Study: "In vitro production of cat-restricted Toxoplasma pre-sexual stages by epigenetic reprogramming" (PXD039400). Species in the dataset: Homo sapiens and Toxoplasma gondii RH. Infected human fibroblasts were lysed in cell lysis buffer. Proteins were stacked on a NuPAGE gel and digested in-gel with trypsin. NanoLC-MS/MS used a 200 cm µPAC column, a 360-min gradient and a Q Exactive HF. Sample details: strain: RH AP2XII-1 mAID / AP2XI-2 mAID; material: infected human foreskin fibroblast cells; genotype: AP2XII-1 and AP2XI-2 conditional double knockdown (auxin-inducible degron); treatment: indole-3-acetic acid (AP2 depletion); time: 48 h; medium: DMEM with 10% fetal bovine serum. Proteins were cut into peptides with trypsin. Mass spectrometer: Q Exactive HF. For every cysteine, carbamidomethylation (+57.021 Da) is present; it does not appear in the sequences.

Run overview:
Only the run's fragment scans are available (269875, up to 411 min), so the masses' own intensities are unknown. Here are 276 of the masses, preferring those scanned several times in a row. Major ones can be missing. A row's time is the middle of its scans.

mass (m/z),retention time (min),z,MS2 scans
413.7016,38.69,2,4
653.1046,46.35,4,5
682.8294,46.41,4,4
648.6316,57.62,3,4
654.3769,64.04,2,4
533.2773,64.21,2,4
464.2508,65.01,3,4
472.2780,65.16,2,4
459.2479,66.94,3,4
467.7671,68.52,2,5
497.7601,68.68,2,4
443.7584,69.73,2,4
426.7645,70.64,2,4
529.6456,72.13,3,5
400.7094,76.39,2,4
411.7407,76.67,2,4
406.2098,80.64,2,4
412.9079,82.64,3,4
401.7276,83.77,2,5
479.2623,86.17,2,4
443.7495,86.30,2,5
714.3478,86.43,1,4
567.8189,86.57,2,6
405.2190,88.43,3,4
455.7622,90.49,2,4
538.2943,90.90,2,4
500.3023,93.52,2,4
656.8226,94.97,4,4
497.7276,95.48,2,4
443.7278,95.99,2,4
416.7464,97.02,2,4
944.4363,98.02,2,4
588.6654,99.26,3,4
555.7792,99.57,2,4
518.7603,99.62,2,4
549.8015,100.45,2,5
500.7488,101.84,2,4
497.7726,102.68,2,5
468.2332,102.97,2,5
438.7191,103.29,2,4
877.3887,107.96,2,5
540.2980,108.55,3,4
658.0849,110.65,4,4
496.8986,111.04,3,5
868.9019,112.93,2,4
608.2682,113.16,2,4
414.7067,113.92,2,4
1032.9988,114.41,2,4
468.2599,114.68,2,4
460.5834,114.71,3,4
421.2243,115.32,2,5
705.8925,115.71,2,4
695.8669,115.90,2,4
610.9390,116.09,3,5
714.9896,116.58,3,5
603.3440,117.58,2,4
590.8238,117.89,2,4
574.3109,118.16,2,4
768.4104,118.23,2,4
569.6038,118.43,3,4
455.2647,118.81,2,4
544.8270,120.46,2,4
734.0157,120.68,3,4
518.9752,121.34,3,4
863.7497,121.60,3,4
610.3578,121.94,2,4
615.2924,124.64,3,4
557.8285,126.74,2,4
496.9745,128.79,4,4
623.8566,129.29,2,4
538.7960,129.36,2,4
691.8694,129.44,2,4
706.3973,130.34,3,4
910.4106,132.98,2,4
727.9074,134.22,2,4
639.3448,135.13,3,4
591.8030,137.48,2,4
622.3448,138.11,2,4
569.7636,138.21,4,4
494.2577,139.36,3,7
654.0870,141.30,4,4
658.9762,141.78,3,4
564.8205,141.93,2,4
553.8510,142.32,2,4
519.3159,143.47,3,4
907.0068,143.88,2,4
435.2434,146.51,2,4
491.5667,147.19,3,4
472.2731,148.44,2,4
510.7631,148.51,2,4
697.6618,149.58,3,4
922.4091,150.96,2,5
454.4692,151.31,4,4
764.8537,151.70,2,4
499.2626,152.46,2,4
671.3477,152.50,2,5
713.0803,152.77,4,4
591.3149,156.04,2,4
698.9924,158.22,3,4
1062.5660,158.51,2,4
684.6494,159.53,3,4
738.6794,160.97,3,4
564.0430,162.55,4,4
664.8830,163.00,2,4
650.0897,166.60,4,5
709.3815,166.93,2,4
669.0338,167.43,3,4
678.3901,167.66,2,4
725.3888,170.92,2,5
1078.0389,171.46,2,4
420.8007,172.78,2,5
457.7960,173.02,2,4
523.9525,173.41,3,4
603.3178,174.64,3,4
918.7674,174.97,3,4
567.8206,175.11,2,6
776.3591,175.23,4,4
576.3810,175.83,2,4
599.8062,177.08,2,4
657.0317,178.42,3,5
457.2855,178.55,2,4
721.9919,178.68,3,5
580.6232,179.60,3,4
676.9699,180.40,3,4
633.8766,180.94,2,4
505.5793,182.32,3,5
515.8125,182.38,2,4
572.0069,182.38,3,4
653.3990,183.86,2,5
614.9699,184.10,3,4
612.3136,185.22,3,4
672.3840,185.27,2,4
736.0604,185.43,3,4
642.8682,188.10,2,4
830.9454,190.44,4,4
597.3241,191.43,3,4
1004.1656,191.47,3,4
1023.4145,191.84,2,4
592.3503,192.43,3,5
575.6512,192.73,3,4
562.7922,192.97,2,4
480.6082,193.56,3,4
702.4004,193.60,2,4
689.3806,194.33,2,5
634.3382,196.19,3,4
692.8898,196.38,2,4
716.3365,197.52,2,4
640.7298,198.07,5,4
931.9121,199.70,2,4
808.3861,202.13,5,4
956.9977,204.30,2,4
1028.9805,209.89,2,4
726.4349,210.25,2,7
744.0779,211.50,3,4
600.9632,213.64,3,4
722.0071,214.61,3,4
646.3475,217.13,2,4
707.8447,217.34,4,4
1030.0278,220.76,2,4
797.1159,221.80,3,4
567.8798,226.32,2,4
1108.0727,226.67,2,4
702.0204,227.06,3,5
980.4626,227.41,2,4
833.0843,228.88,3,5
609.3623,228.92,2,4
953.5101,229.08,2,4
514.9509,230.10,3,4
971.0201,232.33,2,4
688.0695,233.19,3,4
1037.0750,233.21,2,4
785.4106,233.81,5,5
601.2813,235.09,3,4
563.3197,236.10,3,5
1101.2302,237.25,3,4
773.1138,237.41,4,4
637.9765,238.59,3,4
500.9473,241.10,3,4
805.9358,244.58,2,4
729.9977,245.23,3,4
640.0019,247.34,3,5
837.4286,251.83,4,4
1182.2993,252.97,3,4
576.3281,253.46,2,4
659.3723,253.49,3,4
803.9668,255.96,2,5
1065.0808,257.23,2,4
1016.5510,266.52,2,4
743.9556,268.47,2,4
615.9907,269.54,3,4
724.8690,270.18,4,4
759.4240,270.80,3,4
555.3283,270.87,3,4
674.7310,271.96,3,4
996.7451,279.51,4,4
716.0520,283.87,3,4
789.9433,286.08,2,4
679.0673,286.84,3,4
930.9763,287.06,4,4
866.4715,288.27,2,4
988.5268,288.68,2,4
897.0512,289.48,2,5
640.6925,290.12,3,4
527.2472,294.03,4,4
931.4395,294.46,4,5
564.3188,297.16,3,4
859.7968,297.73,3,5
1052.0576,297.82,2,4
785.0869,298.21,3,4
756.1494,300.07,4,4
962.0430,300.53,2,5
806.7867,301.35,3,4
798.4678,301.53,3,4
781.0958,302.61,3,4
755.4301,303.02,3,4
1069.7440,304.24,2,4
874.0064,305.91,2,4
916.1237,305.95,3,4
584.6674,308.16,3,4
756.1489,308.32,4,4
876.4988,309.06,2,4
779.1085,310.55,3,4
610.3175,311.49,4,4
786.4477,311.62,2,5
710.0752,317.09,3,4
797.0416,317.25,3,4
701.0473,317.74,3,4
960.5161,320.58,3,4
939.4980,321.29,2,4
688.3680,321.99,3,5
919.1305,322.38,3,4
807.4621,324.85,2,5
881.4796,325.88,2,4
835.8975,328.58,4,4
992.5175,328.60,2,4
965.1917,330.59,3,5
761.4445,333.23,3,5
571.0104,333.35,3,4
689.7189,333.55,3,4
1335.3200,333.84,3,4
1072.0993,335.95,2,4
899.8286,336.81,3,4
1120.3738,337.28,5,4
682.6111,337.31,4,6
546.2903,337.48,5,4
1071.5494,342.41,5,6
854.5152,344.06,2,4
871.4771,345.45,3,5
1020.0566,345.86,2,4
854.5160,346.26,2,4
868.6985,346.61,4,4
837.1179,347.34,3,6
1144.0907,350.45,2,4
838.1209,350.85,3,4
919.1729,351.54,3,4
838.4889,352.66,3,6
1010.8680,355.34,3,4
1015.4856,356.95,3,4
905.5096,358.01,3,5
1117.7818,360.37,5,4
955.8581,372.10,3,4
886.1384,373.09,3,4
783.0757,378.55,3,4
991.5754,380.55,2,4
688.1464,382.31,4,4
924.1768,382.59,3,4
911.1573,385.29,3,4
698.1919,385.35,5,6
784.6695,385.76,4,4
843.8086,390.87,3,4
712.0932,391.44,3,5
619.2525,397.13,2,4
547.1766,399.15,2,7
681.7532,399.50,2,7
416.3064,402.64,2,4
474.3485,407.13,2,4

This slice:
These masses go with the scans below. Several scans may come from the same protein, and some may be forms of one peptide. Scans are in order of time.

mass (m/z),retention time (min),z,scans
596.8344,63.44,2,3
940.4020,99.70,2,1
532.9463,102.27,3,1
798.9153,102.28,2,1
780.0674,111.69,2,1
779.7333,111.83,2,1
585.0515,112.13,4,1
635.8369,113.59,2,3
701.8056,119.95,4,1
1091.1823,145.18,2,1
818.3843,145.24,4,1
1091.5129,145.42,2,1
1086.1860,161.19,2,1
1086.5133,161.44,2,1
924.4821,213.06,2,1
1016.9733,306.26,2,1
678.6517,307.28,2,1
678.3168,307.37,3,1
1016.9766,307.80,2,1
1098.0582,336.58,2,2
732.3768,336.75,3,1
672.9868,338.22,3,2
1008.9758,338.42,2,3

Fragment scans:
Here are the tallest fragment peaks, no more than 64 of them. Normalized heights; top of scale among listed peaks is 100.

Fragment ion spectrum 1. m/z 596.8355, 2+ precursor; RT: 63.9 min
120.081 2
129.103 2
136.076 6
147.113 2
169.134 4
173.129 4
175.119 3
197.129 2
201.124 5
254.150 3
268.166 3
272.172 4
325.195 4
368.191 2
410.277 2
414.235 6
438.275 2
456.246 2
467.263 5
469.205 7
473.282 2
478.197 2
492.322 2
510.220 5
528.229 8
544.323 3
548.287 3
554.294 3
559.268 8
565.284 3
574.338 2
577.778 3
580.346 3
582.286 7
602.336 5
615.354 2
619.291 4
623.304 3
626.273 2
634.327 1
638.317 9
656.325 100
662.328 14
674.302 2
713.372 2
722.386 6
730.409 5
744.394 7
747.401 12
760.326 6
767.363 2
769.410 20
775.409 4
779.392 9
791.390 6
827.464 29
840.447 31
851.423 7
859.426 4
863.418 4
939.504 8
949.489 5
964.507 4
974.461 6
Candidate: VGPVALPPDAEK
ID confidence: almost certain, 99%
Other possibilities: none in contention
Peak assignments: y6 656.33; y8 840.45; y7 769.41; y6-H2O 638.32; y5 559.27; internal-PPDAE 510.22; internal-PV-CO 169.13; internal-PVA 268.17; b3 254.15; internal-PV 197.13; a2 129.10; y1 147.11

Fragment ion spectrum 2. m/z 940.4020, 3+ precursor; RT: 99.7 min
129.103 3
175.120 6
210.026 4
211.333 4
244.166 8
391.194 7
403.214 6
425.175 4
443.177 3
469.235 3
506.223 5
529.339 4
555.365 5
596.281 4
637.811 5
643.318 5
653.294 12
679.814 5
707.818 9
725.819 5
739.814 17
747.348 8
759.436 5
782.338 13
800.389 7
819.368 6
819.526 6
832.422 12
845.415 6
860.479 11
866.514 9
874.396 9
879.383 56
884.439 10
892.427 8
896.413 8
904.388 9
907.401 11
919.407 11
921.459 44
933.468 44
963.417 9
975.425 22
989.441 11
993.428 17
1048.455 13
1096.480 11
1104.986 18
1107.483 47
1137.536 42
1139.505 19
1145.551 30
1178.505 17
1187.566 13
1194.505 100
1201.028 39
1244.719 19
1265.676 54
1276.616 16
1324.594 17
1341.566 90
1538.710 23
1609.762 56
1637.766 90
Candidate: M[Oxidation]PGYFIKDDEEHFSNNPEFDTDR
ID confidence: almost certain, 99%
Other possibilities: none in contention
Peak assignments: y10 1194.51; b11 1341.57; y7 879.38; y9 1107.48; y8-H2O 975.43; b12^2 739.81; y8 993.43; y6 782.34; y5 653.29; y3 391.19; y1 175.12; y4 506.22

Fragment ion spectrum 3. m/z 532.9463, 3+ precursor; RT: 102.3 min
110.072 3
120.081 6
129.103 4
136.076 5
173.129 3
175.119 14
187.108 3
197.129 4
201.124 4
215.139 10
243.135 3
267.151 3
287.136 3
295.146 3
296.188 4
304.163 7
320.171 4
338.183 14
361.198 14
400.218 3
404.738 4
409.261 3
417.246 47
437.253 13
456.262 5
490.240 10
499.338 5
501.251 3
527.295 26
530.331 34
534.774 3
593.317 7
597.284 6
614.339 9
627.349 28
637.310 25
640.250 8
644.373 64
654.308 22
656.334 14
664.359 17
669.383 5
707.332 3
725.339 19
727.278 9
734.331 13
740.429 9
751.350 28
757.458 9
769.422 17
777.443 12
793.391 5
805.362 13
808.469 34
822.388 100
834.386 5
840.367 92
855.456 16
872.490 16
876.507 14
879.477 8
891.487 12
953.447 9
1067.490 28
Candidate: LSHVCGADLNILER
ID confidence: almost certain, 99%
Other possibilities: none in contention
Peak assignments: b8 840.37; y5 644.37; y3 417.25; y4 530.33; y5-NH3 627.35; b10 1067.49; b6 654.31; b7 725.34; y7-NH3 855.46; y7 872.49; y1 175.12; b3 338.18; b4 437.25; b9 953.45; y6-NH3 740.43; y6 757.46; y2 304.16; b5 597.28; b3-H2O 320.17; b2 201.12; b7-H2O 707.33; immonium H 110.07; y3-NH3 400.22; y2-NH3 287.14; a2 173.13
Looks chimeric with: EIANFEWR [z=2] - b2 243.14; y2 361.20; y3 490.24; y4 637.31; y5 751.35; y6 822.39

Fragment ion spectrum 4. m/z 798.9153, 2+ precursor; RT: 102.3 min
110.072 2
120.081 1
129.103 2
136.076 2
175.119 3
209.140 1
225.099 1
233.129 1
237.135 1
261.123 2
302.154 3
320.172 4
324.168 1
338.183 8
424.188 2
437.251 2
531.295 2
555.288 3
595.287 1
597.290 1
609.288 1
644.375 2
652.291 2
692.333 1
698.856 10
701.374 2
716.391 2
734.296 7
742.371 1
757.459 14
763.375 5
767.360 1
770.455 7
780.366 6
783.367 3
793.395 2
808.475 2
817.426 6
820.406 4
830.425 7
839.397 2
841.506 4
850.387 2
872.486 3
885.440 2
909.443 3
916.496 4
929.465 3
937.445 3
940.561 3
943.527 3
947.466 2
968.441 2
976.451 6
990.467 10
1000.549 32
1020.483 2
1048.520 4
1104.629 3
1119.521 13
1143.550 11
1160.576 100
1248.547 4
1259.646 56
The same neutral mass as scan 3, at another charge and at about the same time. Recurring here: that scan's b3, b4, y1, y5, y6 and y7.
Candidate: LSHVCGADLNILER
ID confidence: almost certain, 99%
Other possibilities: none in contention
Peak assignments: y10 1160.58; y11 1259.65; y9 1000.55; y6 757.46; y10-NH3 1143.55; y12^2 698.86; b3 338.18; b3-H2O 320.17; y7 872.49; y1 175.12; y8 943.53; b4 437.25; immonium H 110.07; y5 644.38; internal-HV-CO 209.14; internal-HV 237.14; internal-SHV 324.17; y13^2 742.37; internal-SH 225.10

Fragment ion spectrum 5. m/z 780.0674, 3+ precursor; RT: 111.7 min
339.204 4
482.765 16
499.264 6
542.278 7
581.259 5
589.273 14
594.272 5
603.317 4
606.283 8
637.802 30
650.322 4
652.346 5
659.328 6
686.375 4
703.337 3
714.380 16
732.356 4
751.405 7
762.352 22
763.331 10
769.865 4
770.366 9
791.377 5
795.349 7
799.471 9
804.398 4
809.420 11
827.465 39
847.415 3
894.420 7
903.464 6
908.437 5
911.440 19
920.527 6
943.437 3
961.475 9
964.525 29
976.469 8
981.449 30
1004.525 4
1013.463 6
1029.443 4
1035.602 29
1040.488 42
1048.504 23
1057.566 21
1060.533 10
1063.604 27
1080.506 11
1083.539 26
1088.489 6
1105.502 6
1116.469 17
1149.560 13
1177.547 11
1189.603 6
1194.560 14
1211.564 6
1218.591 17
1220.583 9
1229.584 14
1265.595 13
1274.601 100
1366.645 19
Candidate: RDDLTIIHVPHECVGYVTGR at M+1
ID confidence: highly likely, 90%
Other possibilities: none in contention
Peak assignments: y11 1274.60; y9 1040.49; b7 827.47; y11^2 637.80; b8 964.53; a9 1035.60; b9 1063.60; y8 911.44; b6 714.38; b8^2 482.77; y10^2 589.27; y10 1177.55; a7 799.47; y7 751.41; y8-NH3 894.42; y6 652.35

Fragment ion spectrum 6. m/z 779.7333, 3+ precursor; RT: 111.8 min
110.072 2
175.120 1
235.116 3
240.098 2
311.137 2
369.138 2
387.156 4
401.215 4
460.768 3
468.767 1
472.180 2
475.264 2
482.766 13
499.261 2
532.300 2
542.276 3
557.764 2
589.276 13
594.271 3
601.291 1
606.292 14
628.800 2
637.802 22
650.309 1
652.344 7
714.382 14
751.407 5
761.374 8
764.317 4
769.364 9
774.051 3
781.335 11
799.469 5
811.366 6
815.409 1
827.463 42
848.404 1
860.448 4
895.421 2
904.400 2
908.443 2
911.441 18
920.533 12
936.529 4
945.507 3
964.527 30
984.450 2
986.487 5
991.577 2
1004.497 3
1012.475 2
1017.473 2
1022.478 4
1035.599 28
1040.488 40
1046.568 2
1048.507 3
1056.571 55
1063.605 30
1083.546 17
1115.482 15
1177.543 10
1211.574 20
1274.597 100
Candidate: RDDLTIIHVPHECVGYVTGR
ID confidence: almost certain, 99%
Other possibilities: none in contention
Peak assignments: y11 1274.60; b7 827.46; y9 1040.49; b8 964.53; y11^2 637.80; y8 911.44; b6 714.38; b8^2 482.77; y10^2 589.28; y10 1177.54; y6 652.34; a7 799.47; y7 751.41; y9-H2O 1022.48; a8 936.53; prec-NH3^3 774.05; y11-H2O^2 628.80; b9-NH3 1046.57; b9^2 532.30; immonium H 110.07; y1 175.12; b5 601.29

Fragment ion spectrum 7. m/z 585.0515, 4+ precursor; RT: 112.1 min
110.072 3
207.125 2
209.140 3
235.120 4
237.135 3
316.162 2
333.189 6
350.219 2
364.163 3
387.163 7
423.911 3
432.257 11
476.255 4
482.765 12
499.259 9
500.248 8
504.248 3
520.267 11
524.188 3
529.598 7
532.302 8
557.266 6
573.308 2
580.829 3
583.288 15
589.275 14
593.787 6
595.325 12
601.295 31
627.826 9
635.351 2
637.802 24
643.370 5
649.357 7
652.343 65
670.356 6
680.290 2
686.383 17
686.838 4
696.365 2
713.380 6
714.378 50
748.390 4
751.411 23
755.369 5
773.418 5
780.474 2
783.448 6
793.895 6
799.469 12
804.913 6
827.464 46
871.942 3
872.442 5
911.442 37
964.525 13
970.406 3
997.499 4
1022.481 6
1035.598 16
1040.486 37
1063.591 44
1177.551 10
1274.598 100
The same neutral mass as scan 6, at another charge and at about the same time. Shared peaks include that scan's y6, y7, y8, y9, y10, y10^2, y11 and y11^2.
Candidate: RDDLTIIHVPHECVGYVTGR
ID confidence: almost certain, 99%
Other possibilities: none in contention
Peak assignments: y11 1274.60; y6 652.34; b6 714.38; b7 827.46; b9 1063.59; y9 1040.49; y8 911.44; b5 601.30; y11^2 637.80; y7 751.41; a6 686.38; a9 1035.60; b5-H2O 583.29; y10^2 589.28; b8 964.53; y5 595.33; b8^2 482.77; a7 799.47; y4 432.26; y10 1177.55; b4 500.25; b9^2 532.30; b3 387.16; b11^2 649.36; b13^3 529.60; b13^2 793.90; y9-H2O 1022.48; y3 333.19; b15^2 isotope 872.44; internal-PH 235.12; b12^3 476.26; y13^3 504.25; internal-PHE 364.16; immonium H 110.07; internal-HV 237.14; b10^2 580.83; b15^2 871.94; internal-HV-CO 209.14; b6-H2O 696.37; internal-IHV 350.22; internal-PH-CO 207.13; y3-NH3 316.16

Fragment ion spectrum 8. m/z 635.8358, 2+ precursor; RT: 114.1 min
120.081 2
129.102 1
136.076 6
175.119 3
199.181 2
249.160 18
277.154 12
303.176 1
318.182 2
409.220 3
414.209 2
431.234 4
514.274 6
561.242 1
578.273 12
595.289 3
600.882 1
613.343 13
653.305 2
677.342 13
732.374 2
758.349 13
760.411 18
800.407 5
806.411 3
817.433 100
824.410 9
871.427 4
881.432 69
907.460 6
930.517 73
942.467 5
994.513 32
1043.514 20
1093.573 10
Candidate: LYIGFVM[Oxidation]QQR
ID confidence: almost certain, 99%
Other possibilities: none in contention
Peak assignments: y7-CH4SO 817.43; y8-CH4SO 930.52; y7 881.43; y8 994.51; y6-CH4SO 760.41; a2 249.16; y5 677.34; y5-CH4SO 613.34; b2 277.15; y4 578.27; y6 824.41; y4-CH4SO 514.27; immonium Y 136.08; y3 431.23; y1 175.12; y3-NH3 414.21; immonium F 120.08; internal-IGF 318.18; y2 303.18; y4-NH3 561.24

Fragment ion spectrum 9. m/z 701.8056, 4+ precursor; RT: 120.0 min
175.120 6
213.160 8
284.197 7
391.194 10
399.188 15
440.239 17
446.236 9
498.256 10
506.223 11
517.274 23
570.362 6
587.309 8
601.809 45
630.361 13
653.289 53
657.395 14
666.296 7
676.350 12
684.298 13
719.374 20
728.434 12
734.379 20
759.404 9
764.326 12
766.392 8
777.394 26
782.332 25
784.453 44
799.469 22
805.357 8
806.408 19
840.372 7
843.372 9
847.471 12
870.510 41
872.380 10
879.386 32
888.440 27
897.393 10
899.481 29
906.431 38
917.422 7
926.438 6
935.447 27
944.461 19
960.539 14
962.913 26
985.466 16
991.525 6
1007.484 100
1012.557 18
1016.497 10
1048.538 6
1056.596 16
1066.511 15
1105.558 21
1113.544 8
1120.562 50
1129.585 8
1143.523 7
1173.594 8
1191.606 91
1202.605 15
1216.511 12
Candidate: MPGYFIKDDEEHFSNNPEFDTDR at M+1
ID confidence: highly likely, 90%
Other possibilities: none in contention
Peak assignments: y5 653.29; y7 879.39; b16^2 962.91; y6 782.33; y6-H2O 764.33; y4 506.22; y3 391.19; b13^2 805.36; y1 175.12

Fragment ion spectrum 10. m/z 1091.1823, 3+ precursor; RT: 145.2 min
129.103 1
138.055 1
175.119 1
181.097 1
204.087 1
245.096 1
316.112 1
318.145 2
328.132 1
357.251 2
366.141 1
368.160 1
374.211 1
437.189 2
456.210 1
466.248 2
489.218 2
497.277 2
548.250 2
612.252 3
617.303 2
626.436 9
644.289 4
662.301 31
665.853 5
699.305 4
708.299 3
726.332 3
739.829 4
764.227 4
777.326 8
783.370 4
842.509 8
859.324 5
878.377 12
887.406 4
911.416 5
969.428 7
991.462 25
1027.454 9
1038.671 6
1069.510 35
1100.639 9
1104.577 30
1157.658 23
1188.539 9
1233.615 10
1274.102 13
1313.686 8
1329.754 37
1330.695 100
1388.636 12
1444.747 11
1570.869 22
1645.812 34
Candidate: M[Oxidation]PGYFIKDDEEHFSNNPEFDTDRIPIK at M+1
ID confidence: more likely than not, 65%
Other possibilities: MP[Oxidation]GYFIKDDEEHFSNNPEFDTDRIPIK at M+1 - less likely, 20%; none of these - less likely, 15%
Peak assignments, assuming the first: y11 1330.70; prec-CH4SO^3 1069.51; y14 1645.81; y12 1444.75; y5 626.44; y11-NH3 1313.69; y7 842.51; y11^2 665.85; b12^2 739.83; b5 612.25; b5-CH4SO 548.25; y3 357.25; internal-PGY 318.15; b2 245.10; internal-GYF 368.16; y1-H2O 129.10; b2-CH4SO 181.10

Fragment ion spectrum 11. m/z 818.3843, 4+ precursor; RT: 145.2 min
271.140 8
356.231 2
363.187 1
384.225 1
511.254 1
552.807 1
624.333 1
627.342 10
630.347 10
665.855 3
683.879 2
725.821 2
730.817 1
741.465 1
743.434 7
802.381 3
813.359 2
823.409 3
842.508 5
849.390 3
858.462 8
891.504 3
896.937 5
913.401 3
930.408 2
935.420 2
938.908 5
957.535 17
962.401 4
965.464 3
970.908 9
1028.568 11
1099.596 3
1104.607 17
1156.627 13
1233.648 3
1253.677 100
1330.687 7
Relative to scan 2, the neutral mass is about 451.32 Da heavier. Moved by the same mass: scan 2's y3 to 842.51 (y7 here), y4 to 957.54 (y8 here), y5 to 1104.61 (y9 here), y6 to 1233.65 (y10 here), y7 to 1330.69 (y11 here).
Candidate: M[Oxidation]PGYFIKDDEEHFSNNPEFDTDRIPIK
ID confidence: highly likely, 90%
Other possibilities: none in contention
Peak assignments: y8 957.54; y9 1104.61; b16^2 970.91; y11 1330.69; y7 842.51; y15^2 896.94; b16-NH3^2 962.40; y21^3 849.39; y16^2 965.46; prec-CH4SO^4 802.38; y11^2 665.86; y14^2 823.41; y10 1233.65; b13^2 813.36; b12-H2O^2 730.82; y9^2 552.81; y6 741.47
Looks chimeric with: GVNLPGAAVDLPAVSEK [z=2] - b3 271.14; y3 363.19; b4 384.23; y6 630.35; y7 743.43; y10 1028.57; y11 1099.60; y12 1156.63; y13 1253.68

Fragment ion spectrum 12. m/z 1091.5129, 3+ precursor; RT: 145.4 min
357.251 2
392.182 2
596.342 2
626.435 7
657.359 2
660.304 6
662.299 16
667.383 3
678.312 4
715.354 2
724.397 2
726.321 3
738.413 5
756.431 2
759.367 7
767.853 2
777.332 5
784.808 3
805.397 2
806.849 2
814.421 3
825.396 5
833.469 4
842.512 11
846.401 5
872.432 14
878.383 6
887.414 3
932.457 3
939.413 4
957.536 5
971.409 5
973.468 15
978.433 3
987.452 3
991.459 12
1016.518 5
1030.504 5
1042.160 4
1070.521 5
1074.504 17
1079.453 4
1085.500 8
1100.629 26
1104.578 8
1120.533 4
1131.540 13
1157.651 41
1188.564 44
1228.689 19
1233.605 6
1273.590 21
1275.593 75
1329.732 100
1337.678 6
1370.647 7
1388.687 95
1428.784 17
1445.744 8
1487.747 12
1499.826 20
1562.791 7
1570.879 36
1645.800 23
Candidate: M[Oxidation]PGYFIKDDEEHFSNNPEFDTDRIPIK at M+2
ID confidence: about even, 50%
Other possibilities: MP[Oxidation]GYFIKDDEEHFSNNPEFDTDRIPIK at M+2 - less likely, 10%; none of these - about even, 40%
Peak assignments, assuming the first: y14 1645.80; y21^2 1273.59; y7 842.51; y18-H2O^2 1085.50; y5 626.44; y8 957.54; y14-H2O^2 814.42; y3 357.25

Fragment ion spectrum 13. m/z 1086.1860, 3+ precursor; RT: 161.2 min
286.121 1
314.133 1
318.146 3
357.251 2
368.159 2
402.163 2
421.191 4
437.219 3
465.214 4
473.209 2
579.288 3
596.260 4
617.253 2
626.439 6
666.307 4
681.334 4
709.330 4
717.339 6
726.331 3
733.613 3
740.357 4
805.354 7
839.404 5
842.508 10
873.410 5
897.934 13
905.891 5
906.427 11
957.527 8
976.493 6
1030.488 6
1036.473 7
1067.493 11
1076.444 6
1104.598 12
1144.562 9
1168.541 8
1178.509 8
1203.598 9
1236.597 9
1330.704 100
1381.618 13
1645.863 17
Candidate: MPGYFIKDDEEHFSNN[Deamidated]PEFDTDRIPIK at M+1
ID confidence: about even, 55%
Other possibilities: MPGYFIKDDEEHFSNNPEFDTDRIPIK at M+2 - less likely, 30%
Peak assignments, assuming the first: y11 1330.70; y9 1104.60; b9 1067.49; y7 842.51; y8 957.53; b10-H2O 1178.51; b13^2 805.35; b18^2 1076.44; y5 626.44; y17^2 1030.49; b15^2 905.89; b6 709.33; internal-PGYF 465.21; b5 596.26; internal-PGY 318.15; y3 357.25; internal-GYF 368.16; b3 286.12

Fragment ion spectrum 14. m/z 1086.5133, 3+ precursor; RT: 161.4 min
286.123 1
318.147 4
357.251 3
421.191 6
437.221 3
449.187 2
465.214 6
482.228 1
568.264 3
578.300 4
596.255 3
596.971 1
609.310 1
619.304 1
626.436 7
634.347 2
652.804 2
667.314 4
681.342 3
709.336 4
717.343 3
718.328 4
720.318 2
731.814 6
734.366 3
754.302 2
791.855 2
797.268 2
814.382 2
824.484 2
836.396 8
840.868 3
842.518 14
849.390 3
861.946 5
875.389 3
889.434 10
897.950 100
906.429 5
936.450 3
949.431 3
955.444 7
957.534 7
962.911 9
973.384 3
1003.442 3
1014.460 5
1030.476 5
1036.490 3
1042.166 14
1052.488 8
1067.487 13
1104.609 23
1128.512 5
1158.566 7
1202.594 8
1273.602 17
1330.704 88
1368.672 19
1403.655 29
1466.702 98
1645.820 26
Candidate: MPGYFIKDDEEHFSNNPEFDTDRIPIK at M+3
ID confidence: almost certain, 99%
Other possibilities: none in contention
Peak assignments: y11 1330.70; y14 1645.82; y9 1104.61; y21^2 1273.60; y7 842.52; b9 1067.49; b16^2 962.91; y5 626.44; y8 957.53; internal-PGYF 465.21; a4 421.19; b12^2 731.81; b6 709.34; internal-PGYFI 578.30; internal-PGY 318.15; a6 681.34; a5 568.26; b5 596.26; y3 357.25; b4 449.19; b3 286.12

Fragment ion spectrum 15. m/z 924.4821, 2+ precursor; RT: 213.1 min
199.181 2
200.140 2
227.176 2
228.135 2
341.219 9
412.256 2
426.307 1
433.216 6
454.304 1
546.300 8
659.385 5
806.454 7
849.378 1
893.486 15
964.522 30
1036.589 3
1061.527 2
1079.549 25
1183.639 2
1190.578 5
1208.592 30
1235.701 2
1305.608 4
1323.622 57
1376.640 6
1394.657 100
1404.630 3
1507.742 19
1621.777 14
Candidate: ILNIADEDASFILGSGGR
ID confidence: almost certain, 99%
Other possibilities: none in contention
Peak assignments: y14 1394.66; y13 1323.62; y12 1208.59; y10 964.52; y11 1079.55; y15 1507.74; y9 893.49; y16 1621.78; b3 341.22; y6 546.30; y8 806.45; y5 433.22; y14-H2O 1376.64; y7 659.39; y12-H2O 1190.58; y13-H2O 1305.61; b2 227.18; internal-LN 228.14; internal-LN-CO 200.14; a2 199.18; internal-LNIA 412.26; a4 426.31; b4 454.30

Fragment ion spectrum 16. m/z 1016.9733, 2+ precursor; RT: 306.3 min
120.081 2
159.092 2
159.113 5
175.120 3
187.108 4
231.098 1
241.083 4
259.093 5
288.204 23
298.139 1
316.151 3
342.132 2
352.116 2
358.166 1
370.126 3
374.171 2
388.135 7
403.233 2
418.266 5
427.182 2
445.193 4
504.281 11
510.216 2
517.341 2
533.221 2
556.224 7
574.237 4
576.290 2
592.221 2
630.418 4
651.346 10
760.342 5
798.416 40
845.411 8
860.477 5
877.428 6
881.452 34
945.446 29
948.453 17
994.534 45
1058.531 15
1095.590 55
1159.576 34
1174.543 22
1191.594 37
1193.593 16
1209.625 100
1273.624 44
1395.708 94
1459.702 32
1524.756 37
Candidate: SVEEEWNTLM[Oxidation]FFTDLR
ID confidence: almost certain, 99%
Other possibilities: none in contention
Peak assignments: y10-CH4SO 1209.63; y11-CH4SO 1395.71; y9-CH4SO 1095.59; y8-CH4SO 994.53; y10 1273.62; y6 798.42; y12-CH4SO 1524.76; y9 1159.58; y7-CH4SO 881.45; y11 1459.70; y7 945.45; y2 288.20; y8 1058.53; y4 504.28; y5 651.35; b5-H2O 556.22; internal-EEE 388.14; a2 159.11; b4 445.19; b5 574.24; b2 187.11; b3 316.15; internal-EEE-H2O 370.13; y1 175.12; b4-H2O 427.18; y3 403.23; immonium F 120.08; immonium W 159.09; b3-H2O 298.14

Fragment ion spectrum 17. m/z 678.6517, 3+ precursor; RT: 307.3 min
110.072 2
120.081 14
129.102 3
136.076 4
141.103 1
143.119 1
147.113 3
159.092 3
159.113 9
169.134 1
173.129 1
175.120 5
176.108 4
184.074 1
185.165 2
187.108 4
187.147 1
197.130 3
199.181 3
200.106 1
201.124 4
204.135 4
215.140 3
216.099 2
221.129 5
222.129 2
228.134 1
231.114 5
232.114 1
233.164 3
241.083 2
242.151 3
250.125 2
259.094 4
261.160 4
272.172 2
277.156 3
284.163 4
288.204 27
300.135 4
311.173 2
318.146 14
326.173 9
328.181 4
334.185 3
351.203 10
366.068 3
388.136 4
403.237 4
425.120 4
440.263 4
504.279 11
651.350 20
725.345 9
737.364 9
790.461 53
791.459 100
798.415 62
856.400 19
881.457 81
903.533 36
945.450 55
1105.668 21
Candidate: SVEEEWNTLM[Oxidation]FFTDLR at M+1
ID confidence: almost certain, 98%
Other possibilities: none in contention
Peak assignments: y7-CH4SO 881.46; y6 798.42; y7 945.45; y2 288.20; y5 651.35; immonium F 120.08; y4 504.28; a2 159.11; y5^2 326.17; y1 175.12; y3 403.24; b2 187.11; internal-EEE 388.14; immonium W 159.09

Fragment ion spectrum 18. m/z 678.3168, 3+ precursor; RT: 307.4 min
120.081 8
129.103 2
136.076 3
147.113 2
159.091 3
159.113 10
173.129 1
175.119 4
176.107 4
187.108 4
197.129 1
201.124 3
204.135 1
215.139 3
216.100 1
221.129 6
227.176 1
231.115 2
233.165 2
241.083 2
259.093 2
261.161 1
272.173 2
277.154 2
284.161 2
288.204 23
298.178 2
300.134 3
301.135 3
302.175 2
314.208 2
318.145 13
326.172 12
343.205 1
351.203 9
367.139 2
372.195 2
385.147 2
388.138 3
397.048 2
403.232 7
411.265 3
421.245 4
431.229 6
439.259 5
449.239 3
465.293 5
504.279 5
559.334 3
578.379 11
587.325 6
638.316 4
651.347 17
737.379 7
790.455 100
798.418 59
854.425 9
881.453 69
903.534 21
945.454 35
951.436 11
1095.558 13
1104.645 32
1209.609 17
Same neutral mass as scan 16, at another charge. Recurring here: scan 16's b2, y1, y2, y3, y4, y5, y6 and y7.
Candidate: SVEEEWNTLM[Oxidation]FFTDLR
ID confidence: almost certain, 99%
Other possibilities: none in contention
Peak assignments: y7-CH4SO 881.45; y6 798.42; y7 945.45; y2 288.20; y5 651.35; a2 159.11; immonium F 120.08; y3 403.23; y4 504.28; y1 175.12; b2 187.11; immonium W 159.09; internal-EEE 388.14

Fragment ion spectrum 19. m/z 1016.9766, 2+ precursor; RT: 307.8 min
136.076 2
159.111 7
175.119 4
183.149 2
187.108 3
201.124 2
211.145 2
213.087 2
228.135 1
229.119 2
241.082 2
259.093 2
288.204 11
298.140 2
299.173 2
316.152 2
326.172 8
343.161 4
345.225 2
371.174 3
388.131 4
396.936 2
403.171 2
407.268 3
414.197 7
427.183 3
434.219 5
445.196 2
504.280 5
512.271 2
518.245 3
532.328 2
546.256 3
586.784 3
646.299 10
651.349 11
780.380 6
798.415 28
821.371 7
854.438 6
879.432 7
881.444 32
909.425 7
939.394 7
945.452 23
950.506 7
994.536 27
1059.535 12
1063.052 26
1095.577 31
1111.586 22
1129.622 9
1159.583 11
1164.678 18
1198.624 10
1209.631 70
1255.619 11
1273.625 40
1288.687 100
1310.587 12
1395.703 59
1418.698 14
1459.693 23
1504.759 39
Same precursor as scan 16, but 2 min later. Recurring here: that scan's y2, y4, y5, y6, y7, y9, y10 and y11.
Candidate: SVEEEWNTLM[Oxidation]FFTDLR
ID confidence: almost certain, 99%
Other possibilities: none in contention
Peak assignments: y10-CH4SO 1209.63; y11-CH4SO 1395.70; y10 1273.63; y6 798.42; y8-CH4SO 994.54; y7 945.45; y11 1459.69; y5 651.35; y2 288.20; y9 1159.58; y10-H2O 1255.62; a2 159.11; y4 504.28; y1 175.12; b2 187.11; b4-H2O 427.18; b3 316.15; b4 445.20; b3-H2O 298.14
Looks chimeric with: DLNALSEPLQAYLEEAVR [z=2] - b2 229.12; b3 343.16; y3 345.23; b4 414.20; y11 1288.69; y13 1504.76

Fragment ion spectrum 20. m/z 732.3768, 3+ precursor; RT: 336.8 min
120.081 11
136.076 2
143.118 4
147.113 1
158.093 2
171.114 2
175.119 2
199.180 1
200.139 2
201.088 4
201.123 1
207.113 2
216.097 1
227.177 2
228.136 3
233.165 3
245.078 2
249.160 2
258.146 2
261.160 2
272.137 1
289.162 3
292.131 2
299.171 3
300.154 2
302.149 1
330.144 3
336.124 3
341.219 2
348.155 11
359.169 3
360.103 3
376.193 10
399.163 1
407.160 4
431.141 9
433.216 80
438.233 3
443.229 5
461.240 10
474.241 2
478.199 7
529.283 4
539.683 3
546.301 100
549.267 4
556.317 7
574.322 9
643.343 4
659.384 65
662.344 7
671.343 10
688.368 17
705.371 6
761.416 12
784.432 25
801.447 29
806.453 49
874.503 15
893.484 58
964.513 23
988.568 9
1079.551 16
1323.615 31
Against scan 15, this peptide measures about 347.16 Da heavier. Recurring here: that scan's y5, y6, y7, y8, y9, y10, y11 and y13. Moved by the same mass: scan 15's b2 to 574.32 (b5 here), b3 to 688.37 (b6 here), b4 to 801.45 (b7 here).
Candidate: EAFILNIADEDASFILGSGGR
ID confidence: highly likely, 90%
Other possibilities: none in contention
Peak assignments: y6 546.30; y5 433.22; y7 659.38; y9 893.48; y8 806.45; y13 1323.62; b7 801.45; b7-NH3 784.43; y10 964.51; b6 688.37; y11 1079.55; b3 348.16; immonium F 120.08; b6-NH3 671.34; y4 376.19; b4 461.24; b5 574.32; internal-ADED 431.14; b5-H2O 556.32; b4-H2O 443.23; internal-LG-CO 143.12; b2 201.09; internal-LN 228.14; y3 289.16; internal-FI-CO 233.17; internal-NIA 299.17; internal-DED 360.10; y4-NH3 359.17; b3-H2O 330.14; internal-LG 171.11; y1 175.12; internal-FI 261.16; y1-NH3 158.09; internal-DE 245.08; internal-LGS 258.15; internal-ILN 341.22; internal-LN-CO 200.14; internal-IAD 300.15; internal-IL 227.18; y3-NH3 272.14; internal-IL-CO 199.18

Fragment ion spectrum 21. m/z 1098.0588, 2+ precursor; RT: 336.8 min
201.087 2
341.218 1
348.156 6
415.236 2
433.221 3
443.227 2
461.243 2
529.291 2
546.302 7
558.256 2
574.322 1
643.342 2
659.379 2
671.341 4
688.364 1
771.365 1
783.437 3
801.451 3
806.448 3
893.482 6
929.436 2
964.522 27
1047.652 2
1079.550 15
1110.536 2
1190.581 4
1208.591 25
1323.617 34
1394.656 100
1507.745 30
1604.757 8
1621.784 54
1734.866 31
Same neutral mass as scan 20, at another charge and at about the same time. Recurring here: scan 20's b7, y6, y7, y8, y9, y10, y11 and y13.
Candidate: EAFILNIADEDASFILGSGGR
ID confidence: almost certain, 99%
Other possibilities: none in contention
Peak assignments: y14 1394.66; y16 1621.78; y13 1323.62; y17 1734.87; y15 1507.75; y10 964.52; y12 1208.59; y11 1079.55; y16-NH3 1604.76; y6 546.30; b3 348.16; y9 893.48; y12-H2O 1190.58; b6-NH3 671.34; y8 806.45; b7-H2O 783.44; b7 801.45; y7 659.38; b4 461.24; b4-H2O 443.23; b2 201.09; b6 688.36; b5 574.32; internal-ILN 341.22

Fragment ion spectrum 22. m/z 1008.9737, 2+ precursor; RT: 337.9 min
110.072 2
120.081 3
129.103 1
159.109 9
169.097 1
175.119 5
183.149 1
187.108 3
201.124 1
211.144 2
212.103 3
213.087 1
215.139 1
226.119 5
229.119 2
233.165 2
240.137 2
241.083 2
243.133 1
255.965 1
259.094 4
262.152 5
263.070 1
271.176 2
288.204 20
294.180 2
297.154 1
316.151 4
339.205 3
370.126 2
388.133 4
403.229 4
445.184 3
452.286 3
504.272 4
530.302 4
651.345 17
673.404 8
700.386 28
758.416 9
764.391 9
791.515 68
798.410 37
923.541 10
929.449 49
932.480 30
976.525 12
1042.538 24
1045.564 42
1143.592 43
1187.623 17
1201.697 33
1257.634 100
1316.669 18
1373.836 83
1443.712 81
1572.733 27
Against scan 18, this peptide measures about 16.00 Da lighter. Recurring here: that scan's b2, y1, y2, y3, y4, y5 and y6. Moved by the same mass: scan 18's y7 to 929.45.
Candidate: SVEEEWNTLMFFTDLR
ID confidence: almost certain, 99%
Other possibilities: none in contention
Peak assignments: y10 1257.63; y11 1443.71; y7 929.45; y9 1143.59; y6 798.41; y12 1572.73; y8 1042.54; y2 288.20; y5 651.35; y1 175.12; internal-EE 259.09; b3 316.15; internal-EEE 388.13; y3 403.23; y4 504.27; b2 187.11; immonium F 120.08; b4 445.18; internal-EEE-H2O 370.13; y2-NH3 271.18; internal-EE-H2O 241.08; internal-VE 229.12; internal-VE-CO 201.12; internal-TL 215.14; b2-H2O 169.10

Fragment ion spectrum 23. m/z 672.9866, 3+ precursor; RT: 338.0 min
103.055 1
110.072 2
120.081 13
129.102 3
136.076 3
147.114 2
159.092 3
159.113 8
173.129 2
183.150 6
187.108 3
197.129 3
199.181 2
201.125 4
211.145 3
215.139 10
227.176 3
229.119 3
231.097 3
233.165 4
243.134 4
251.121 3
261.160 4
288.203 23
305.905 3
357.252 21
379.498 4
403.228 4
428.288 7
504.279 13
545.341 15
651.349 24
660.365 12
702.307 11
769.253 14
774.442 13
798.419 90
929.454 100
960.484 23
Same neutral mass as scan 22, in a different charge state and at about the same time. Shared peaks include that scan's b2, y2, y3, y4, y5, y6 and y7.
Candidate: SVEEEWNTLMFFTDLR
ID confidence: highly likely, 90%
Other possibilities: none in contention
Peak assignments: y7 929.45; y6 798.42; y5 651.35; y2 288.20; immonium F 120.08; y4 504.28; internal-TL 215.14; a2 159.11; y3 403.23; internal-VE-CO 201.13; immonium W 159.09; b2 187.11; internal-TL-H2O 197.13; internal-VE 229.12

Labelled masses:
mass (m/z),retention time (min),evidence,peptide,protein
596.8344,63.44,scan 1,VGPVALPPDAEK,KH domain-containing protein (A0A0F7V9W8)
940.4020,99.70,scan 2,M[Oxidation]PGYFIKDDEEHFSNNPEFDTDR,KH domain-containing protein (A0A0F7V9W8)
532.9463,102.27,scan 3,LSHVCGADLNILER,KH domain-containing protein (A0A0F7V9W8)
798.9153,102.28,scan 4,LSHVCGADLNILER,KH domain-containing protein (A0A0F7V9W8)
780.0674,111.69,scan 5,RDDLTIIHVPHECVGYVTGR at M+1,KH domain-containing protein (A0A0F7V9W8)
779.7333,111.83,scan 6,RDDLTIIHVPHECVGYVTGR,KH domain-containing protein (A0A0F7V9W8)
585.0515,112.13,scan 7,RDDLTIIHVPHECVGYVTGR,KH domain-containing protein (A0A0F7V9W8)
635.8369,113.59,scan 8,LYIGFVM[Oxidation]QQR,KH domain-containing protein (A0A0F7V9W8)
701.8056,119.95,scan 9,MPGYFIKDDEEHFSNNPEFDTDR at M+1,KH domain-containing protein (A0A0F7V9W8)
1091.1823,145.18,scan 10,M[Oxidation]PGYFIKDDEEHFSNNPEFDTDRIPIK at M+1 (site uncertain),KH domain-containing protein (A0A0F7V9W8)
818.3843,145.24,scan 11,M[Oxidation]PGYFIKDDEEHFSNNPEFDTDRIPIK,KH domain-containing protein (A0A0F7V9W8)
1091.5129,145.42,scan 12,M[Oxidation]PGYFIKDDEEHFSNNPEFDTDRIPIK at M+2 (only a guess),"KH domain-containing protein (A0A0F7V9W8), if the peptide is right"
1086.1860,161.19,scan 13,MPGYFIKDDEEHFSNN[Deamidated]PEFDTDRIPIK at M+1 (uncertain),KH domain-containing protein (A0A0F7V9W8)
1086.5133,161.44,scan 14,MPGYFIKDDEEHFSNNPEFDTDRIPIK at M+3,KH domain-containing protein (A0A0F7V9W8)
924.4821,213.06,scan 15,ILNIADEDASFILGSGGR,KH domain-containing protein (A0A0F7V9W8)
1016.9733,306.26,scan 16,SVEEEWNTLM[Oxidation]FFTDLR,KH domain-containing protein (A0A0F7V9W8)
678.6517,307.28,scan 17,SVEEEWNTLM[Oxidation]FFTDLR at M+1,KH domain-containing protein (A0A0F7V9W8)
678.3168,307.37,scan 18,SVEEEWNTLM[Oxidation]FFTDLR,KH domain-containing protein (A0A0F7V9W8)
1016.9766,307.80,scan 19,SVEEEWNTLM[Oxidation]FFTDLR,KH domain-containing protein (A0A0F7V9W8)
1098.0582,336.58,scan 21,EAFILNIADEDASFILGSGGR,KH domain-containing protein (A0A0F7V9W8)
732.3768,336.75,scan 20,EAFILNIADEDASFILGSGGR,KH domain-containing protein (A0A0F7V9W8)
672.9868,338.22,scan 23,SVEEEWNTLMFFTDLR,KH domain-containing protein (A0A0F7V9W8)
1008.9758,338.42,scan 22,SVEEEWNTLMFFTDLR,KH domain-containing protein (A0A0F7V9W8)

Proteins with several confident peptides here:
- Scans 1, 2, 3, 4, 5, 6, 7, 8, 9, 10, 11, 13, 14, 15, 16, 17, 18, 19, 20, 21, 22 and 23: 9 peptides of KH domain-containing protein (BN1205_061360, A0A0F7V9W8, Toxoplasma gondii). These scans cover residues 111-131, 136-149, 169-210, 217-232 and 266-292 of its 625 residues. Scan 12 may belong here too.